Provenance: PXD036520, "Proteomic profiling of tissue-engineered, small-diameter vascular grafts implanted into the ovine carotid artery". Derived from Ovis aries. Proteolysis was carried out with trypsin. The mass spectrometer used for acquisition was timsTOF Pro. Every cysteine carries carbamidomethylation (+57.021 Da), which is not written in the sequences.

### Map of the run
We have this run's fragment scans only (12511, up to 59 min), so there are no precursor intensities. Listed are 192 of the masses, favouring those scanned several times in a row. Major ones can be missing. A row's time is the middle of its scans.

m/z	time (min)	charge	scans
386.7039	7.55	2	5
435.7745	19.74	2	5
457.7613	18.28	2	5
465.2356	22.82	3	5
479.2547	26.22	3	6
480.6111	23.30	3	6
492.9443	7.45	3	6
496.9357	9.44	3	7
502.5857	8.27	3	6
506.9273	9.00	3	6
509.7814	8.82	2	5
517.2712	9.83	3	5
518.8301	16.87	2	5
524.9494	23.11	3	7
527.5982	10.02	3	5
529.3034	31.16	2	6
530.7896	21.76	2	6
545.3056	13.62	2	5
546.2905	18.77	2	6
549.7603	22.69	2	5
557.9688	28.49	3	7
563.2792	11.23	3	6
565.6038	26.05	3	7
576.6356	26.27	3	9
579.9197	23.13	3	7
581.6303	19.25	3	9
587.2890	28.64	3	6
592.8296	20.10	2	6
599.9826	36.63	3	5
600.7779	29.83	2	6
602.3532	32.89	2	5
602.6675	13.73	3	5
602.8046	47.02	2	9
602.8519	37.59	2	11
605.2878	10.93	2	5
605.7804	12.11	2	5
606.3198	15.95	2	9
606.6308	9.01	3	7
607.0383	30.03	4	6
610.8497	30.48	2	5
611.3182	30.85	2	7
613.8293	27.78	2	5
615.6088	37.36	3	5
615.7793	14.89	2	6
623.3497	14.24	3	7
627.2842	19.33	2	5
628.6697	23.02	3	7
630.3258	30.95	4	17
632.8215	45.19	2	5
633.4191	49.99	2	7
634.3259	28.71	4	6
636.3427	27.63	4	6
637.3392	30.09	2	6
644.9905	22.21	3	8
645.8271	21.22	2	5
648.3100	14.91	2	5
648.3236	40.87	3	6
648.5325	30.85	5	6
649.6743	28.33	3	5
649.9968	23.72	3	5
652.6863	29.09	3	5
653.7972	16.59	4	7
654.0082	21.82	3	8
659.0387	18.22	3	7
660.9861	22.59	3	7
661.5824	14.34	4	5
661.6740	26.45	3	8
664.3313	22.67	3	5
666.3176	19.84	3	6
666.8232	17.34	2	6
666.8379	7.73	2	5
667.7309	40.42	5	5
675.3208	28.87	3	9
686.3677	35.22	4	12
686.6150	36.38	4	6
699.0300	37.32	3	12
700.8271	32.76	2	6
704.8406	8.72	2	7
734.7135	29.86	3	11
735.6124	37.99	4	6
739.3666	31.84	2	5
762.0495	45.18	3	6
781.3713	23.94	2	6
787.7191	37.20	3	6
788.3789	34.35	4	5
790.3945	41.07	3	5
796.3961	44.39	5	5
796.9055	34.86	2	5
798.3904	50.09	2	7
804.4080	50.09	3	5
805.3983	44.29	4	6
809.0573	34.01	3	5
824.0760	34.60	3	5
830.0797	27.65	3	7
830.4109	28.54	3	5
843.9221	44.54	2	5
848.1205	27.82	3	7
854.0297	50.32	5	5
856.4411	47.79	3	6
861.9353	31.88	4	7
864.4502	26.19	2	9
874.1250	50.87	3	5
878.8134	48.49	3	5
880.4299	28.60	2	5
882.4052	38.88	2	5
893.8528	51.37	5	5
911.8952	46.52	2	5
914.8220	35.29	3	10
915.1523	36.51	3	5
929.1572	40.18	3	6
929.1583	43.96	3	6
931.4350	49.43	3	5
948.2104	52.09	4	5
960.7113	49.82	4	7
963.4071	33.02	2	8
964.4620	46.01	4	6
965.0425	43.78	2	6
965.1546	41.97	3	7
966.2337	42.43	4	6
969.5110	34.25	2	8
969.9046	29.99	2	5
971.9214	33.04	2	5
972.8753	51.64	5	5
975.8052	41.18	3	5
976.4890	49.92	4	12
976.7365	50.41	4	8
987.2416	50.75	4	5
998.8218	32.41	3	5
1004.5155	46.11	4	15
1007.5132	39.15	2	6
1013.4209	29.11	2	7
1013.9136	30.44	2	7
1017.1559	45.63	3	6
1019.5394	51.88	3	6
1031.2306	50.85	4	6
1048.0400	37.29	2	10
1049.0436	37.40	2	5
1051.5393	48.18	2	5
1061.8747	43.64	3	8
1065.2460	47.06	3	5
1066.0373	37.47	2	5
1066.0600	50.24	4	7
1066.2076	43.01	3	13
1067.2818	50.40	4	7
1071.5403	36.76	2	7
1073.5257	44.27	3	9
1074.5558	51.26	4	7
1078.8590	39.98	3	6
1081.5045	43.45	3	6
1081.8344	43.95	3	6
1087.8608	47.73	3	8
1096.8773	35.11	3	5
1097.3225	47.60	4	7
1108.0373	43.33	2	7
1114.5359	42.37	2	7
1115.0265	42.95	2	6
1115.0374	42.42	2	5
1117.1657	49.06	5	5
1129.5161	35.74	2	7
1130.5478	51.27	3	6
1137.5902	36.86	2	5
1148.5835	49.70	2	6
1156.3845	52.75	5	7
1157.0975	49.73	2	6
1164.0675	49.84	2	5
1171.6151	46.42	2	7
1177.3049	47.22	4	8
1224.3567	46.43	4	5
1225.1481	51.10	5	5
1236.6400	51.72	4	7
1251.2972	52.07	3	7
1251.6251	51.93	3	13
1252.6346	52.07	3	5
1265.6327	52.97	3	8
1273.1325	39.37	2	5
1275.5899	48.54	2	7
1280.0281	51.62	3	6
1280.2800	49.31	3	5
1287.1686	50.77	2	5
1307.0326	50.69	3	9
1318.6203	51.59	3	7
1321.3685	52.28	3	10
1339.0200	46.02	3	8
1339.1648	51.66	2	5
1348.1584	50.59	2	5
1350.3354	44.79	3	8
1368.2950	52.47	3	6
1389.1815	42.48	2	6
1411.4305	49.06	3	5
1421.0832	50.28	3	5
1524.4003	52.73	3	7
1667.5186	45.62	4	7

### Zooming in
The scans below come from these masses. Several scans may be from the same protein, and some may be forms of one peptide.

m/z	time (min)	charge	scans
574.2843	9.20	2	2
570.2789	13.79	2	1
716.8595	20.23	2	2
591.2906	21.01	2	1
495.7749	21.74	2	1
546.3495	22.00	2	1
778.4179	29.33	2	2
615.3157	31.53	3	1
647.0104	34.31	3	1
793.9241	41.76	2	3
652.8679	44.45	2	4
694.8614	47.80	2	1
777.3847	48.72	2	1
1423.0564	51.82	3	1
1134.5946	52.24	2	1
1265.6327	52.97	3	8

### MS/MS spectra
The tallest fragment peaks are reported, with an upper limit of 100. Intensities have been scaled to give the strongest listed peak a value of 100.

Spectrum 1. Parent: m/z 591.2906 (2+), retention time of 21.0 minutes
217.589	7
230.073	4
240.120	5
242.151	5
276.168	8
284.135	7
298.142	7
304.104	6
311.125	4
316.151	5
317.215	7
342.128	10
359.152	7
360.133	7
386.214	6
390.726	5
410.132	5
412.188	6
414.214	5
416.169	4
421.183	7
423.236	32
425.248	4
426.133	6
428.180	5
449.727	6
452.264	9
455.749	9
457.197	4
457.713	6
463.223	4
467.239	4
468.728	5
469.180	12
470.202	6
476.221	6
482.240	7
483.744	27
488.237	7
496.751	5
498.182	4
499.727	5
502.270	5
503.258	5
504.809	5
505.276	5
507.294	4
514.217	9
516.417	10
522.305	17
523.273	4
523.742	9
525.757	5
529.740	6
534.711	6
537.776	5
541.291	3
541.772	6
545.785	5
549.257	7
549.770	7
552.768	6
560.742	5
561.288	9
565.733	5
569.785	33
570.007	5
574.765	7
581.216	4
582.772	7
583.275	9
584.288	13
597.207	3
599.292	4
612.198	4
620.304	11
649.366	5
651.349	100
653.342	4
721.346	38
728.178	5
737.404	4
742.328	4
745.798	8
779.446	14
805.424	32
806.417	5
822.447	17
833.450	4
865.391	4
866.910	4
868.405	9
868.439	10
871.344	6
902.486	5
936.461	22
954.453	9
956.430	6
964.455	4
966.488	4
Sequences that fit: {"GGNMK[Carbamyl]EVFTR": "90%"}
From: Creatine kinase B (CKB, A0AC11DGU1)
Assignments: 276.168 y2 | 342.128 b4-H2O | 360.133 b4 | 423.236 y3 | 468.728 y7-NH3^2+ | 505.276 y4-NH3 | 522.305 y4 | 525.757 y8-NH3^2+ | 582.772 parent-NH3^2+ | 583.275 parent-NH3^2+ M+1 | 651.349 y5 | 742.328 b7-NH3 | 805.424 y6-NH3 | 822.447 y6 | 936.461 y7-NH3

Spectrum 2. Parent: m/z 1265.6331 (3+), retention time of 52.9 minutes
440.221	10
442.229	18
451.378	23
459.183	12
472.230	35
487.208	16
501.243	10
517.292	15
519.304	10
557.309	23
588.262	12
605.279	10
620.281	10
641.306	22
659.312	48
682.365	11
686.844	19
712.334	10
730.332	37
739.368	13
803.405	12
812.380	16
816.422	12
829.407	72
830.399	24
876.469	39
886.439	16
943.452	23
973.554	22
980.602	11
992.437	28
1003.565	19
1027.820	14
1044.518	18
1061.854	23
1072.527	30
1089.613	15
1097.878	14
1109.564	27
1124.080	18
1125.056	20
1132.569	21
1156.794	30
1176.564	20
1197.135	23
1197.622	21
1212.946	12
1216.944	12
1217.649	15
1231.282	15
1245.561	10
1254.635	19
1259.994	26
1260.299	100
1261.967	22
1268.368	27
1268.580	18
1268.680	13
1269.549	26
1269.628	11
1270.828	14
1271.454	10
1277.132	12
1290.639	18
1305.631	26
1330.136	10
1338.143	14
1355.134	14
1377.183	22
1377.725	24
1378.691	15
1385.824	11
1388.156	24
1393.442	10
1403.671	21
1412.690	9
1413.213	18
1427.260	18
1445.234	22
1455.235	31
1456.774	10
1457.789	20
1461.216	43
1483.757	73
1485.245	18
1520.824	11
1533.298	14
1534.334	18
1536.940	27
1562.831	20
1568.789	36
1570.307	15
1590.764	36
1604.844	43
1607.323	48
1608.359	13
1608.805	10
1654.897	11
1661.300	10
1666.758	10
Sequences that fit: {"GTGGVDTAAVGGVFDVSNADRLGFSEVELVQMVVDGVK": "90%"}
From: Creatine kinase B (CKB, A0AC11DGU1)
Assignments: 487.208 b6 | 517.292 y5 | 588.262 b7 | 659.312 b8 | 712.334 b9-H2O | 730.332 b9 | 829.407 b10 | 886.439 b11 | 943.452 b12 | 1132.569 b24^2+ | 1212.946 y36^3+ | 1377.183 y25^2+ | 1403.671 b16 | 1455.235 y27^2+ | 1483.757 y28^2+ | 1533.298 y29^2+ | 1568.789 y30^2+

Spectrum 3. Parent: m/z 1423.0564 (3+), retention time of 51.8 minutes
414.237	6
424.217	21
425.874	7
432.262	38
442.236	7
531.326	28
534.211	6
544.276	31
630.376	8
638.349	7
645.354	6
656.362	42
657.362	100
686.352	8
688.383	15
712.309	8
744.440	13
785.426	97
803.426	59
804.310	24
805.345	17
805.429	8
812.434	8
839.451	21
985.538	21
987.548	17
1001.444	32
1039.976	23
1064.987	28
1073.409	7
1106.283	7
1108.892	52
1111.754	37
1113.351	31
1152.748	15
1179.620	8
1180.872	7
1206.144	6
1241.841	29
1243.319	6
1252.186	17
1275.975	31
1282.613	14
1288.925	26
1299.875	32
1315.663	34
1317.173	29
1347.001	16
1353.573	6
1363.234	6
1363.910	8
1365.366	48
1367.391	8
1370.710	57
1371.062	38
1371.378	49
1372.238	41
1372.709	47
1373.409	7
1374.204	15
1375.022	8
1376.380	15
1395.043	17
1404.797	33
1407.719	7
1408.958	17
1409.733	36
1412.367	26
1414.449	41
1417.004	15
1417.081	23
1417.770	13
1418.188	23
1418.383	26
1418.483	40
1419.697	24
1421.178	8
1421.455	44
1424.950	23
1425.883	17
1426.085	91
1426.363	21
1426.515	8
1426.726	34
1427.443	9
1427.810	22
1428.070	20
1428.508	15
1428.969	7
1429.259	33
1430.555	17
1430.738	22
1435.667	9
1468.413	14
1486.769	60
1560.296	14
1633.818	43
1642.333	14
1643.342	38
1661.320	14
Sequences that fit: {"SAPSVTLFPPSTEELSTNKATVVCLINDFYPGSVNVVWK": "90%"}
From: a variant or close relative of Ig-like domain-containing protein (JEQ12_007521, A0A836CU14)
Assignments: 414.237 a5 | 424.217 b5-H2O | 432.262 y3 | 442.236 b5 | 531.326 y4 | 638.349 b7-H2O | 656.362 b7 | 744.440 y6 | 785.426 b8-H2O | 803.426 b8 | 985.538 y9 | 1315.663 b25^2+ | 1363.234 b26-H2O^2+ | 1372.238 b26^2+ | 1417.081 parent-H2O^3+ | 1429.259 b27^2+ | 1486.769 b28^2+ | 1560.296 b29^2+

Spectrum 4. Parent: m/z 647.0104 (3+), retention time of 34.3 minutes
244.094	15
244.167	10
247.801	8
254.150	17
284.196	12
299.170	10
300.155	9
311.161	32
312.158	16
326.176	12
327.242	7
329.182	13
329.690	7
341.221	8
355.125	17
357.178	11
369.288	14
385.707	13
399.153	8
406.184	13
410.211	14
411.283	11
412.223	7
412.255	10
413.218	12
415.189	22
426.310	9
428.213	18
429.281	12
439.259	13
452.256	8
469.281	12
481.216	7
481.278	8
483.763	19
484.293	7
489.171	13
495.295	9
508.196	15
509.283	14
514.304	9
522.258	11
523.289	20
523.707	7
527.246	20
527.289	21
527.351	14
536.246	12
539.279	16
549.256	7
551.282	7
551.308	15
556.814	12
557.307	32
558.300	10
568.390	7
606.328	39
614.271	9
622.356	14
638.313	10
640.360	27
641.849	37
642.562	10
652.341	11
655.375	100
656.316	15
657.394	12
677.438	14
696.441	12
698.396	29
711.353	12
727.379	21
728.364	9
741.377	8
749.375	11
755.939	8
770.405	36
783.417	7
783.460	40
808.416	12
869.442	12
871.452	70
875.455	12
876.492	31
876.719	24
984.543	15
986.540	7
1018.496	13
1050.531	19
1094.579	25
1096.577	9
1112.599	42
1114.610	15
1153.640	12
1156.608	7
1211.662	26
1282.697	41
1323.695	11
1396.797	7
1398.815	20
Sequences that fit: unassigned
Some peaks fit a peptide that may have been co-isolated: DAGEGLLAVQITDPEGKPK (3+), giving 244.094 b3 | 244.167 y2 | 429.281 y4 | 655.375 y6 | 770.405 y7 | 871.452 y8 | 984.543 y9 | 1112.599 y10 | 1211.662 y11 | 1282.697 y12

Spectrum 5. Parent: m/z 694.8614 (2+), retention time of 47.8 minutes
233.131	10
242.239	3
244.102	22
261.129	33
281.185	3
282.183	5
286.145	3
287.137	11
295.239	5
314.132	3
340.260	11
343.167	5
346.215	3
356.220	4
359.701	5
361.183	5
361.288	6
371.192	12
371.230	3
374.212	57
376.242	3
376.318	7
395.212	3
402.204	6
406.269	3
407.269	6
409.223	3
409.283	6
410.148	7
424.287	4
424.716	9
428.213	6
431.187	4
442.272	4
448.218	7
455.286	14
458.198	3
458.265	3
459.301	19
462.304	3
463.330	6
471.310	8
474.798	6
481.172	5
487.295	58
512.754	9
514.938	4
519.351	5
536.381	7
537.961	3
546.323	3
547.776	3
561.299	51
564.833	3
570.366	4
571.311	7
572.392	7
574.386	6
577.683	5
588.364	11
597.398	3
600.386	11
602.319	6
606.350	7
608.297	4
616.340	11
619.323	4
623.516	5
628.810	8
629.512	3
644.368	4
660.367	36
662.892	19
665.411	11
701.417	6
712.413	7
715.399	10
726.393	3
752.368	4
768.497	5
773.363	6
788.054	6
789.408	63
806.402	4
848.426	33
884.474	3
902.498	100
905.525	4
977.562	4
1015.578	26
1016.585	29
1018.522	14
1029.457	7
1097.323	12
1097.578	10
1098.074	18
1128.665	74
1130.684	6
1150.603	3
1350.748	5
Sequences that fit: no peptide assigned

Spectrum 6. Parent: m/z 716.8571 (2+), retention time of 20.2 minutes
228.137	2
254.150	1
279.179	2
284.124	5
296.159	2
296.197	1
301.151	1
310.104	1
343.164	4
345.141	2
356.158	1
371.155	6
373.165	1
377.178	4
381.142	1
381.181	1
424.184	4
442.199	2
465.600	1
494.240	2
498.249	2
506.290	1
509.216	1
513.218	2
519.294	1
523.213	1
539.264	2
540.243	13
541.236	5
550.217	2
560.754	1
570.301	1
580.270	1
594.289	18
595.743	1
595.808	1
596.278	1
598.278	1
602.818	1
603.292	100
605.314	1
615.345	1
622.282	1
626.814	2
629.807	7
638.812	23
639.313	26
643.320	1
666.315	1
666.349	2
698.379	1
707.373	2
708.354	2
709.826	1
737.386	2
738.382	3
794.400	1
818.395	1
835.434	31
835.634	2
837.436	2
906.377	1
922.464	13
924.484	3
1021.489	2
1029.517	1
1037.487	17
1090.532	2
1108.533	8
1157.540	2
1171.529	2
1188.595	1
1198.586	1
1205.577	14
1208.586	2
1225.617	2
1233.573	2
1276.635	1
Sequences that fit: {"GVAPADSPVVYSDR": "99%"}
From: LIM and cysteine rich domains 1 (LMCD1, A0AC11BH87)
Assignments: 228.137 b3 | 284.124 int(PAD) | 296.197 int(PVV) | 371.155 int(PADS) | 377.178 y3 | 523.213 y4-NH3 | 540.243 y4 | 580.270 b7-H2O | 594.289 y11-H2O^2+ | 598.278 b7 | 603.292 y11^2+ | 622.282 y5-NH3 | 629.807 y12-H2O^2+ | 638.812 y12^2+ | 639.313 y5 | 708.354 parent-NH3^2+ | 738.382 y6 | 794.400 b9 | 818.395 y7-NH3 | 835.434 y7 | 922.464 y8 | 1037.487 y9 | 1090.532 y10-H2O | 1108.533 y10 | 1205.577 y11 | 1276.635 y12

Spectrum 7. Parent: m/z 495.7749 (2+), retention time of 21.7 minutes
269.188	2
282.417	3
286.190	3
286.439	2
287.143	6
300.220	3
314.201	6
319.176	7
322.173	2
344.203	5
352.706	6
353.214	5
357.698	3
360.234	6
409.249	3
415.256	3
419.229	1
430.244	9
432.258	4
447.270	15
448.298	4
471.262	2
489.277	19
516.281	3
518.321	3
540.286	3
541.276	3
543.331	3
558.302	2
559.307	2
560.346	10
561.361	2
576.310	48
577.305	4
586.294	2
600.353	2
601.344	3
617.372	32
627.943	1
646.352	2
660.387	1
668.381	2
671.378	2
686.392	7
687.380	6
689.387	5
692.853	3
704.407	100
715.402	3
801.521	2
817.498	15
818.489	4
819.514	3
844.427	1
Sequences that fit: {"[Acetyl]-MLSERKGK": "90%"}
From: Phospholipid transfer protein (PLTP, A0AC11BZ93)
Assignments: 287.143 b2 | 352.706 y6^2+ | 409.249 y7^2+ | 600.353 y5-NH3 | 617.372 y5 | 686.392 y6-H2O | 687.380 y6-NH3 | 704.407 y6 | 817.498 y7 | 844.427 b7

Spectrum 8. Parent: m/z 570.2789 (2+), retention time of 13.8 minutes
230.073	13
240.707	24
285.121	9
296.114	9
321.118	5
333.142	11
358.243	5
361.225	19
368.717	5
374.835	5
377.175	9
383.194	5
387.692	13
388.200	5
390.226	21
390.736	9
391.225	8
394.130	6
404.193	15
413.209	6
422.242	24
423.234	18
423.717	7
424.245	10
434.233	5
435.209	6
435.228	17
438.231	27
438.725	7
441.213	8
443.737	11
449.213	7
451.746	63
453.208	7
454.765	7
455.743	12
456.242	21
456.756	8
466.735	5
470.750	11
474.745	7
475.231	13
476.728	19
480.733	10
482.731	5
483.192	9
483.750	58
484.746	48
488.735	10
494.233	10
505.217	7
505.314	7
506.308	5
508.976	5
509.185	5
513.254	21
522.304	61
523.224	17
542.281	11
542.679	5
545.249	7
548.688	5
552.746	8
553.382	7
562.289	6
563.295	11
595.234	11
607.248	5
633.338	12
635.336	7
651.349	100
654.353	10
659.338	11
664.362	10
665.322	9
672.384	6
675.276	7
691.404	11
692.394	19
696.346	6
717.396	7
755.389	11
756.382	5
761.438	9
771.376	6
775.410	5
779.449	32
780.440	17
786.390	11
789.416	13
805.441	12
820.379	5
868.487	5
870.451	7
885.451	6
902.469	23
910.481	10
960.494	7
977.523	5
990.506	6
Against scan 1, this peptide measures about 42.02 Da lighter. The peaks in common include scan 1's y3, y4 and y5.
Sequences that fit: {"GGN[Deamidated]MKEVFTR": "99%"}
From: Creatine kinase B (CKB, A0AC11DGU1)
Assignments: 230.073 b3 | 390.226 y6^2+ | 423.234 y3 | 455.743 y7^2+ | 513.254 y8^2+ | 522.304 y4 | 633.338 y5-H2O | 651.349 y5 | 761.438 y6-H2O | 779.449 y6 | 910.481 y7

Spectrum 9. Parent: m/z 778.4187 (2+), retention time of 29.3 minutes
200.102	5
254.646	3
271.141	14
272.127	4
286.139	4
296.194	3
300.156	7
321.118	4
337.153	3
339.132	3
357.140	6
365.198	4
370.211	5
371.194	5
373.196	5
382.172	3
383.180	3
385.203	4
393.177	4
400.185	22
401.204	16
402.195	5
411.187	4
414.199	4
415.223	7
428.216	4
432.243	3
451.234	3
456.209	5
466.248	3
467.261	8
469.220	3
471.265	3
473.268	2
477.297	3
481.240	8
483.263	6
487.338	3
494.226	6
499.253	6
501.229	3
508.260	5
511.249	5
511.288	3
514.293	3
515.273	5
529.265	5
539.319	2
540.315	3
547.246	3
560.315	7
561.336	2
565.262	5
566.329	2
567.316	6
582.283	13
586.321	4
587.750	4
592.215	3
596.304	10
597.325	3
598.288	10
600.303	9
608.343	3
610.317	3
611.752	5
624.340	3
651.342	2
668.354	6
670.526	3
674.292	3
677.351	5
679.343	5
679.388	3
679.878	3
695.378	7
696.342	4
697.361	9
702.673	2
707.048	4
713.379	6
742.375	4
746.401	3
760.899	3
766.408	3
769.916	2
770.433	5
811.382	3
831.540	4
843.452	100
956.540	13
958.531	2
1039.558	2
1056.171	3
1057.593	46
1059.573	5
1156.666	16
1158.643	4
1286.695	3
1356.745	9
Sequences that fit: {"AQAEVTLPSVQADVK": "99%"}
From: PDZ domain-containing protein (JEQ12_008109, A0A835ZS56)
Assignments: 200.102 b2 | 271.141 b3 | 286.139 int(ADV) | 300.156 int(AEV) | 365.198 y7-NH3^2+ | 382.172 b4-H2O | 400.185 b4 | 401.204 int(AEVT) | 414.199 int(VQAD) | 415.223 y4-NH3 | 428.216 int(QAEV) | 432.243 y4 | 481.240 b5-H2O | 499.253 b5 | 582.283 b6-H2O | 598.288 int(PSVQAD) | 600.303 b6 | 695.378 b7-H2O | 713.379 b7 | 746.401 y7 | 769.916 parent-NH3^2+ | 843.452 y8 | 956.540 y9 | 1039.558 y10-H2O | 1057.593 y10 | 1156.666 y11 | 1356.745 y13

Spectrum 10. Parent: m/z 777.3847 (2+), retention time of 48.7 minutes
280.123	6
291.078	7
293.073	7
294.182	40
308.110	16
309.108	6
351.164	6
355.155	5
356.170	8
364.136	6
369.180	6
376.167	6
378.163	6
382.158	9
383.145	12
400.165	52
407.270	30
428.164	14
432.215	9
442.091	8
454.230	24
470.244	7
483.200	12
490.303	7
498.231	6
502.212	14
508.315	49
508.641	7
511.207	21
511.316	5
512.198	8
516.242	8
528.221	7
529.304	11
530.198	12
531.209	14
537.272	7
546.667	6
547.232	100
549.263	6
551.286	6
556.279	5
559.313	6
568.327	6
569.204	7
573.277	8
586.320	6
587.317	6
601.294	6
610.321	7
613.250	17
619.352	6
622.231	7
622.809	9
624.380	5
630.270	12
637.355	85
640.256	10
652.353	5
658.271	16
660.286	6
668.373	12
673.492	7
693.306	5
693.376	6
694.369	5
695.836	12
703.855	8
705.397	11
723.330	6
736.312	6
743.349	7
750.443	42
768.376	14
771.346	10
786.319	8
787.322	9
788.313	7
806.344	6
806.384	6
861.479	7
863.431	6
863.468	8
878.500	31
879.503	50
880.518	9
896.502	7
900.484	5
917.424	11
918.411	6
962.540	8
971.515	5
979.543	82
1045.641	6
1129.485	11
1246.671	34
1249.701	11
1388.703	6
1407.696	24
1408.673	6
Sequences that fit: {"FCN[Ammonia-loss]GLTQIETLFK": "70%", "another sequence or form": "30%"}
From: Creatine kinase B (CKB, A0AC11DGU1), if the peptide is right
Assignments: 294.182 y2 | 308.110 b2 | 369.180 int(N[Ammonia-loss]GLT) | 407.270 y3 | 428.164 int(CN[Ammonia-loss]GL) | 490.303 y4-H2O | 508.315 y4 | 619.352 y5-H2O | 637.355 y5 | 658.271 b6-H2O | 703.855 y12^2+ | 750.443 y6 | 768.376 parent-H2O^2+ | 786.319 b7-H2O | 861.479 y7-NH3 | 878.500 y7 | 917.424 b8 | 979.543 y8 | 1246.671 y11 | 1388.703 y12-H2O

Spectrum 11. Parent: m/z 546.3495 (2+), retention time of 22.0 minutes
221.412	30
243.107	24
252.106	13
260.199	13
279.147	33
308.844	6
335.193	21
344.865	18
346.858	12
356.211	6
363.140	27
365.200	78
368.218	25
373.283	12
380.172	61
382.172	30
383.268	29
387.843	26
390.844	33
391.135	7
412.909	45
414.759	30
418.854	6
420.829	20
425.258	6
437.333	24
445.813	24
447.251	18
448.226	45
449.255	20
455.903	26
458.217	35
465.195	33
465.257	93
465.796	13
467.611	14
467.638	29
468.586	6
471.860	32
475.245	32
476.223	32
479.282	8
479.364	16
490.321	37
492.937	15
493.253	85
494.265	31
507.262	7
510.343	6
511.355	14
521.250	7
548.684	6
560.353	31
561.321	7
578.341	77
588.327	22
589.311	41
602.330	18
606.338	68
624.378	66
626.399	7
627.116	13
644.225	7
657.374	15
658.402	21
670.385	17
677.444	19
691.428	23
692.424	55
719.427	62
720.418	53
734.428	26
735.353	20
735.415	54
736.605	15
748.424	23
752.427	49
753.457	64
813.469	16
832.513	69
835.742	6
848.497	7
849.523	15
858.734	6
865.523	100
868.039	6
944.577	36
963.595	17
Sequences that fit: {"LILQNHILK": "85%", "another sequence or form": "15%"}
From: Periostin (POSTN, A0AC11AXU1)
Assignments: 260.199 y2 | 368.218 y6-NH3^2+ | 373.283 y3 | 510.343 y4 | 624.378 y5 | 691.428 a6 | 719.427 b6 | 735.415 y6-NH3 | 752.427 y6 | 832.513 b7 | 848.497 y7-NH3 | 865.523 y7

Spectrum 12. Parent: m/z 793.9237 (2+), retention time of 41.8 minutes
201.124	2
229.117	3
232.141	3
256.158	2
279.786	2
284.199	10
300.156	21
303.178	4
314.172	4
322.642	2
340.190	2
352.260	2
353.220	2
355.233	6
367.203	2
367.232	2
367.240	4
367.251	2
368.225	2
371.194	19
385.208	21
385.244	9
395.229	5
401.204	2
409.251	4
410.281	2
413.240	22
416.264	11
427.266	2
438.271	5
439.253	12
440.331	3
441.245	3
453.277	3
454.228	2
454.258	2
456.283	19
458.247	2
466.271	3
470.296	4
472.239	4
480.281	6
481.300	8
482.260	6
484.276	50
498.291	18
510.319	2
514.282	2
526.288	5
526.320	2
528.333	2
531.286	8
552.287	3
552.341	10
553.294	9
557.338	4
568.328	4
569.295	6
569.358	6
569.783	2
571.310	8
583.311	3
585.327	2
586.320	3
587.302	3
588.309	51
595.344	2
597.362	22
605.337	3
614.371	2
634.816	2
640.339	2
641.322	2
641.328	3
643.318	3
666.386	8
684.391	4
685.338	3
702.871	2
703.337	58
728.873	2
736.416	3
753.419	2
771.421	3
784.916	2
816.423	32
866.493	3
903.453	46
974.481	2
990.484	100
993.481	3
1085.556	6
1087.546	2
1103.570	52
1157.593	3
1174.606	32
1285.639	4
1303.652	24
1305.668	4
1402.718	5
Sequences that fit: {"LAVEALSSLDGDLAGR": "99%"}
From: Creatine kinase B (CKB, A0AC11DGU1)
Assignments: 201.124 int(LS) | 229.117 int(VE) | 232.141 y2 | 284.199 b3 | 300.156 int(AVE) | 303.178 y3 | 314.172 int(EAL) | 371.194 int(AVEA) | 385.244 a4 | 395.229 b4-H2O | 401.204 int(EALS) | 413.240 b4 | 416.264 y4 | 456.283 a5 | 466.271 b5-H2O | 484.276 b5 | 531.286 y5 | 552.287 y11^2+ | 588.309 y6 | 597.362 b6 | 643.318 y13-H2O^2+ | 666.386 b7-H2O | 684.391 b7 | 703.337 y7 | 728.873 y15-NH3^2+ | 753.419 b8-H2O | 771.421 b8 | 784.916 parent-H2O^2+ | 816.423 y8 | 866.493 b9-H2O | 903.453 y9 | 990.484 y10 | 1085.556 y11-H2O | 1103.570 y11 | 1157.593 y12-NH3 | 1174.606 y12 | 1285.639 y13-H2O | 1303.652 y13 | 1402.718 y14

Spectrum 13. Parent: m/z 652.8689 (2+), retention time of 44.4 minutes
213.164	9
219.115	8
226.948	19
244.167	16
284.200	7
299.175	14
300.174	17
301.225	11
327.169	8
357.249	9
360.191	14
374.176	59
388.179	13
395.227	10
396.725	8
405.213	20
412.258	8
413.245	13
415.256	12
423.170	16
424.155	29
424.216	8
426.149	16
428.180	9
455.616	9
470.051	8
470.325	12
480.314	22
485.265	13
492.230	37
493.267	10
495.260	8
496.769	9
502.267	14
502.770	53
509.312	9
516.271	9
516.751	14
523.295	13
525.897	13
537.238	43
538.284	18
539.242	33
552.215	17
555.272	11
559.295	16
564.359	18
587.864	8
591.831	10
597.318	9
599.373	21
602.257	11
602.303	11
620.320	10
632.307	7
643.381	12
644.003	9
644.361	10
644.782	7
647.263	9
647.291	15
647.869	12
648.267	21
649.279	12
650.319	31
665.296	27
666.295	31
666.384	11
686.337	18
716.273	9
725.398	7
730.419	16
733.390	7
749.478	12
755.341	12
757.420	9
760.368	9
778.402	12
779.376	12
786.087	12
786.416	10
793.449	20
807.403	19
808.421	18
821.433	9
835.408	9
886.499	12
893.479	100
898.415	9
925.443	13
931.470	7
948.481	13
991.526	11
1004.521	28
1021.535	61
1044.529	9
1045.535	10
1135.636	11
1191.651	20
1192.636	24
Sequences that fit: {"LGLQYMELIPK": "99%"}
From: LIM and cysteine rich domains 1 (LMCD1, A0AC11BH87)
Assignments: 244.167 y2 | 284.200 b3 | 357.249 y3 | 374.176 int(MEL) | 395.227 b4-NH3 | 405.213 int(LQY) | 412.258 b4 | 423.170 int(QYM) | 424.155 int(YME) | 470.325 y4 | 502.267 y8-H2O^2+ | 537.238 int(YMEL) | 552.215 int(QYME) | 559.295 y9-NH3^2+ | 599.373 y5 | 644.361 parent-NH3^2+ | 730.419 y6 | 807.403 a7 | 835.408 b7 | 893.479 y7 | 931.470 b8-NH3 | 948.481 b8 | 1004.521 y8-NH3 | 1021.535 y8 | 1044.529 b9-NH3 | 1045.535 b9-NH3 M+1 | 1191.651 y10

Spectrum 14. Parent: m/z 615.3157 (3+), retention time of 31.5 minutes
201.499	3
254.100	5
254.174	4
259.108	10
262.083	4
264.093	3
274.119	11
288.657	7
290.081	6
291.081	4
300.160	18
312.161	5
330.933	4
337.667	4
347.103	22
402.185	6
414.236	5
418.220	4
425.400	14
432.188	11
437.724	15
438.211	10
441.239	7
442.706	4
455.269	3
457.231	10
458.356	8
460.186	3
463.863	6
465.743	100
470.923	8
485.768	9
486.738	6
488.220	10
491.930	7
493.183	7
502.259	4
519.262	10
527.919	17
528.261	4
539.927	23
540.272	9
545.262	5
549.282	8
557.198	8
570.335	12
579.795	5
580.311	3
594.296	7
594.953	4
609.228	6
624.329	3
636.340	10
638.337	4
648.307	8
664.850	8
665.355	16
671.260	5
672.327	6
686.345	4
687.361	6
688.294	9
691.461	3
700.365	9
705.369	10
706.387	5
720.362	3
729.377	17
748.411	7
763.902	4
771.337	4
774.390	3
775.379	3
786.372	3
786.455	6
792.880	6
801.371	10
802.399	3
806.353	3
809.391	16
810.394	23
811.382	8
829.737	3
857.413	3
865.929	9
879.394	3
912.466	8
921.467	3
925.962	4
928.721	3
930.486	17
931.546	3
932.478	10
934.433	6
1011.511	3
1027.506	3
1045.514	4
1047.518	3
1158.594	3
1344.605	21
Sequences that fit: {"LLCEGLLDPQCRLEK": "99%"}
From: Ribonuclease/angiogenin inhibitor 1 (RNH1, A0AC11CXZ0)
Assignments: 347.103 int(CEG) | 457.231 y7-NH3^2+ | 460.186 int(LCEG) | 465.743 y7^2+ | 539.927 y13^3+ | 579.795 y9^2+ | 636.340 y10^2+ | 664.850 y11^2+ | 686.345 b6 | 687.361 y5-H2O | 705.369 y5 | 720.362 y12-H2O^2+ | 729.377 y12^2+ | 809.391 y13^2+ | 857.413 y14-NH3^2+ | 865.929 y14^2+ | 912.466 y7-H2O | 930.486 y7 | 1011.511 b9 | 1027.506 y8-H2O | 1045.514 y8 | 1158.594 y9

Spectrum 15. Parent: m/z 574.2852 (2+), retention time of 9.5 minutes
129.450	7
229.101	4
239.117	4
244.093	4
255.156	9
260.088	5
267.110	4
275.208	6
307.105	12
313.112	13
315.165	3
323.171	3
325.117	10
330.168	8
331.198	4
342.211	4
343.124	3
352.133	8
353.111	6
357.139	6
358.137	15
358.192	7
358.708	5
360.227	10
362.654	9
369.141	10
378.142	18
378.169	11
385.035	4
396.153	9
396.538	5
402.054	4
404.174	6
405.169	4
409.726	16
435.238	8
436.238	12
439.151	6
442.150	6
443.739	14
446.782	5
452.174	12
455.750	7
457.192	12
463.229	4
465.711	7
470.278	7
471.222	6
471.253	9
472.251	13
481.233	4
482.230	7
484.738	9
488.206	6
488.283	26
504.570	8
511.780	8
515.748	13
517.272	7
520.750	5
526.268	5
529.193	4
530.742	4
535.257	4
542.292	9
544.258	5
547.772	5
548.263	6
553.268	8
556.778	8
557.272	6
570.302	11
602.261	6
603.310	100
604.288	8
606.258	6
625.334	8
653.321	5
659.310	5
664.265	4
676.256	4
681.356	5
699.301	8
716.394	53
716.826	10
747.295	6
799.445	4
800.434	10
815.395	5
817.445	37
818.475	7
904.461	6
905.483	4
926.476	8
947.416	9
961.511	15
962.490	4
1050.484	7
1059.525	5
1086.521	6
Sequences that fit: {"ADGSTIN[Deamidated]QNVK": "99%"}
From: Ig-like domain-containing protein (JEQ12_007521, A0A836CU14)
Assignments: 244.093 b3 | 260.088 int(DGS) | 313.112 b4-H2O | 330.168 int(TIN[Deamidated]) | 342.211 y3-H2O | 358.137 int(N[Deamidated]QN) | 360.227 y3 | 443.739 y8-H2O^2+ | 471.222 int(IN[Deamidated]QN) | 471.253 y4-NH3 | 472.251 y9-H2O^2+ | 488.283 y4 | 603.310 y5 | 716.394 y6 | 799.445 y7-H2O | 817.445 y7 | 904.461 y8 | 961.511 y9

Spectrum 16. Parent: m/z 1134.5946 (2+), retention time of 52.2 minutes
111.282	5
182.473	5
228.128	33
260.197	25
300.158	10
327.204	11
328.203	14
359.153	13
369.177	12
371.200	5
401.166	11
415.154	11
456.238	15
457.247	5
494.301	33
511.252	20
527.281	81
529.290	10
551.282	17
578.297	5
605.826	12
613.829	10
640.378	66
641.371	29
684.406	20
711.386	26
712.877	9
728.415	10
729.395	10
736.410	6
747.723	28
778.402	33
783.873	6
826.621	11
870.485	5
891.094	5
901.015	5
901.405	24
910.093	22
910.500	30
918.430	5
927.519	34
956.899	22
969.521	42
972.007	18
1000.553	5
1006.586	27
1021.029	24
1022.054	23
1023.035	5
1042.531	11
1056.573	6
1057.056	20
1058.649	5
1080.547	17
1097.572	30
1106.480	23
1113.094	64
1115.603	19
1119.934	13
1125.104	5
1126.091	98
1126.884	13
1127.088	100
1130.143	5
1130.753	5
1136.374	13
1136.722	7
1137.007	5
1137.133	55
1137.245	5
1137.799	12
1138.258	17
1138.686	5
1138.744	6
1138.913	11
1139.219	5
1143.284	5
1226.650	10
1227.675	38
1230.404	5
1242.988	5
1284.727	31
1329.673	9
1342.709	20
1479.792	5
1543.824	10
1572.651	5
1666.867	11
Sequences that fit: {"[Carbamyl]-LAVEALSSLDGDLAGRYYALK": "90%"}
From: Creatine kinase B (CKB, A0AC11DGU1)
Assignments: 260.197 y2 | 300.158 int(AVE) | 327.204 b3 | 401.166 int(LDGD) | 456.238 b4 | 494.301 y4 | 511.252 int(YYAL) | 527.281 b5 | 613.829 y11^2+ | 640.378 b6 | 870.485 y7 | 927.519 b9 | 1021.029 y19^2+ | 1042.531 b10 | 1056.573 y20^2+ | 1126.091 parent-NH3^2+ | 1226.650 y11

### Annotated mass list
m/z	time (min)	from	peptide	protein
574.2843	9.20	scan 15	ADGSTIN[Deamidated]QNVK	Ig-like domain-containing protein (A0A836CU14)
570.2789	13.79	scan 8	GGN[Deamidated]MKEVFTR	CKB
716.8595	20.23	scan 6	GVAPADSPVVYSDR	LMCD1
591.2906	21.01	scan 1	GGNMK[Carbamyl]EVFTR	CKB
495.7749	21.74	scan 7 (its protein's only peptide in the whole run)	[Acetyl]-MLSERKGK	PLTP (rests on one peptide)
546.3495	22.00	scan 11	LILQNHILK	POSTN
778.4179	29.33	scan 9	AQAEVTLPSVQADVK	PDZ domain-containing protein (A0A835ZS56)
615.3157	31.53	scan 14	LLCEGLLDPQCRLEK	RNH1
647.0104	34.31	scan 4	no label	-
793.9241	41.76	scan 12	LAVEALSSLDGDLAGR	CKB
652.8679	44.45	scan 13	LGLQYMELIPK	LMCD1
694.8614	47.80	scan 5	no label	-
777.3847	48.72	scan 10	FCN[Ammonia-loss]GLTQIETLFK (uncertain)	CKB, if the peptide is right
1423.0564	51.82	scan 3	SAPSVTLFPPSTEELSTNKATVVCLINDFYPGSVNVVWK	a variant or close relative of Ig-like domain-containing protein (A0A836CU14)
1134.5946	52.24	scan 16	[Carbamyl]-LAVEALSSLDGDLAGRYYALK	CKB
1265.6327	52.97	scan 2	GTGGVDTAAVGGVFDVSNADRLGFSEVELVQMVVDGVK	CKB

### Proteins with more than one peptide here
- Scans 1, 2, 8, 12 and 16: 4 peptides of Creatine kinase B (CKB, A0AC11DGU1). These scans cover residues 212-232, 298-307 and 376-413 of its 436 residues. Scan 10 may belong here too.
- Scans 3 and 15: 2 peptides of Ig-like domain-containing protein (JEQ12_007521, A0A836CU14) or of its close relatives.
- Scans 6 and 13: 2 peptides of LIM and cysteine rich domains 1 (LMCD1, A0AC11BH87). These scans cover residues 129-139 and 246-259 of its 363 residues.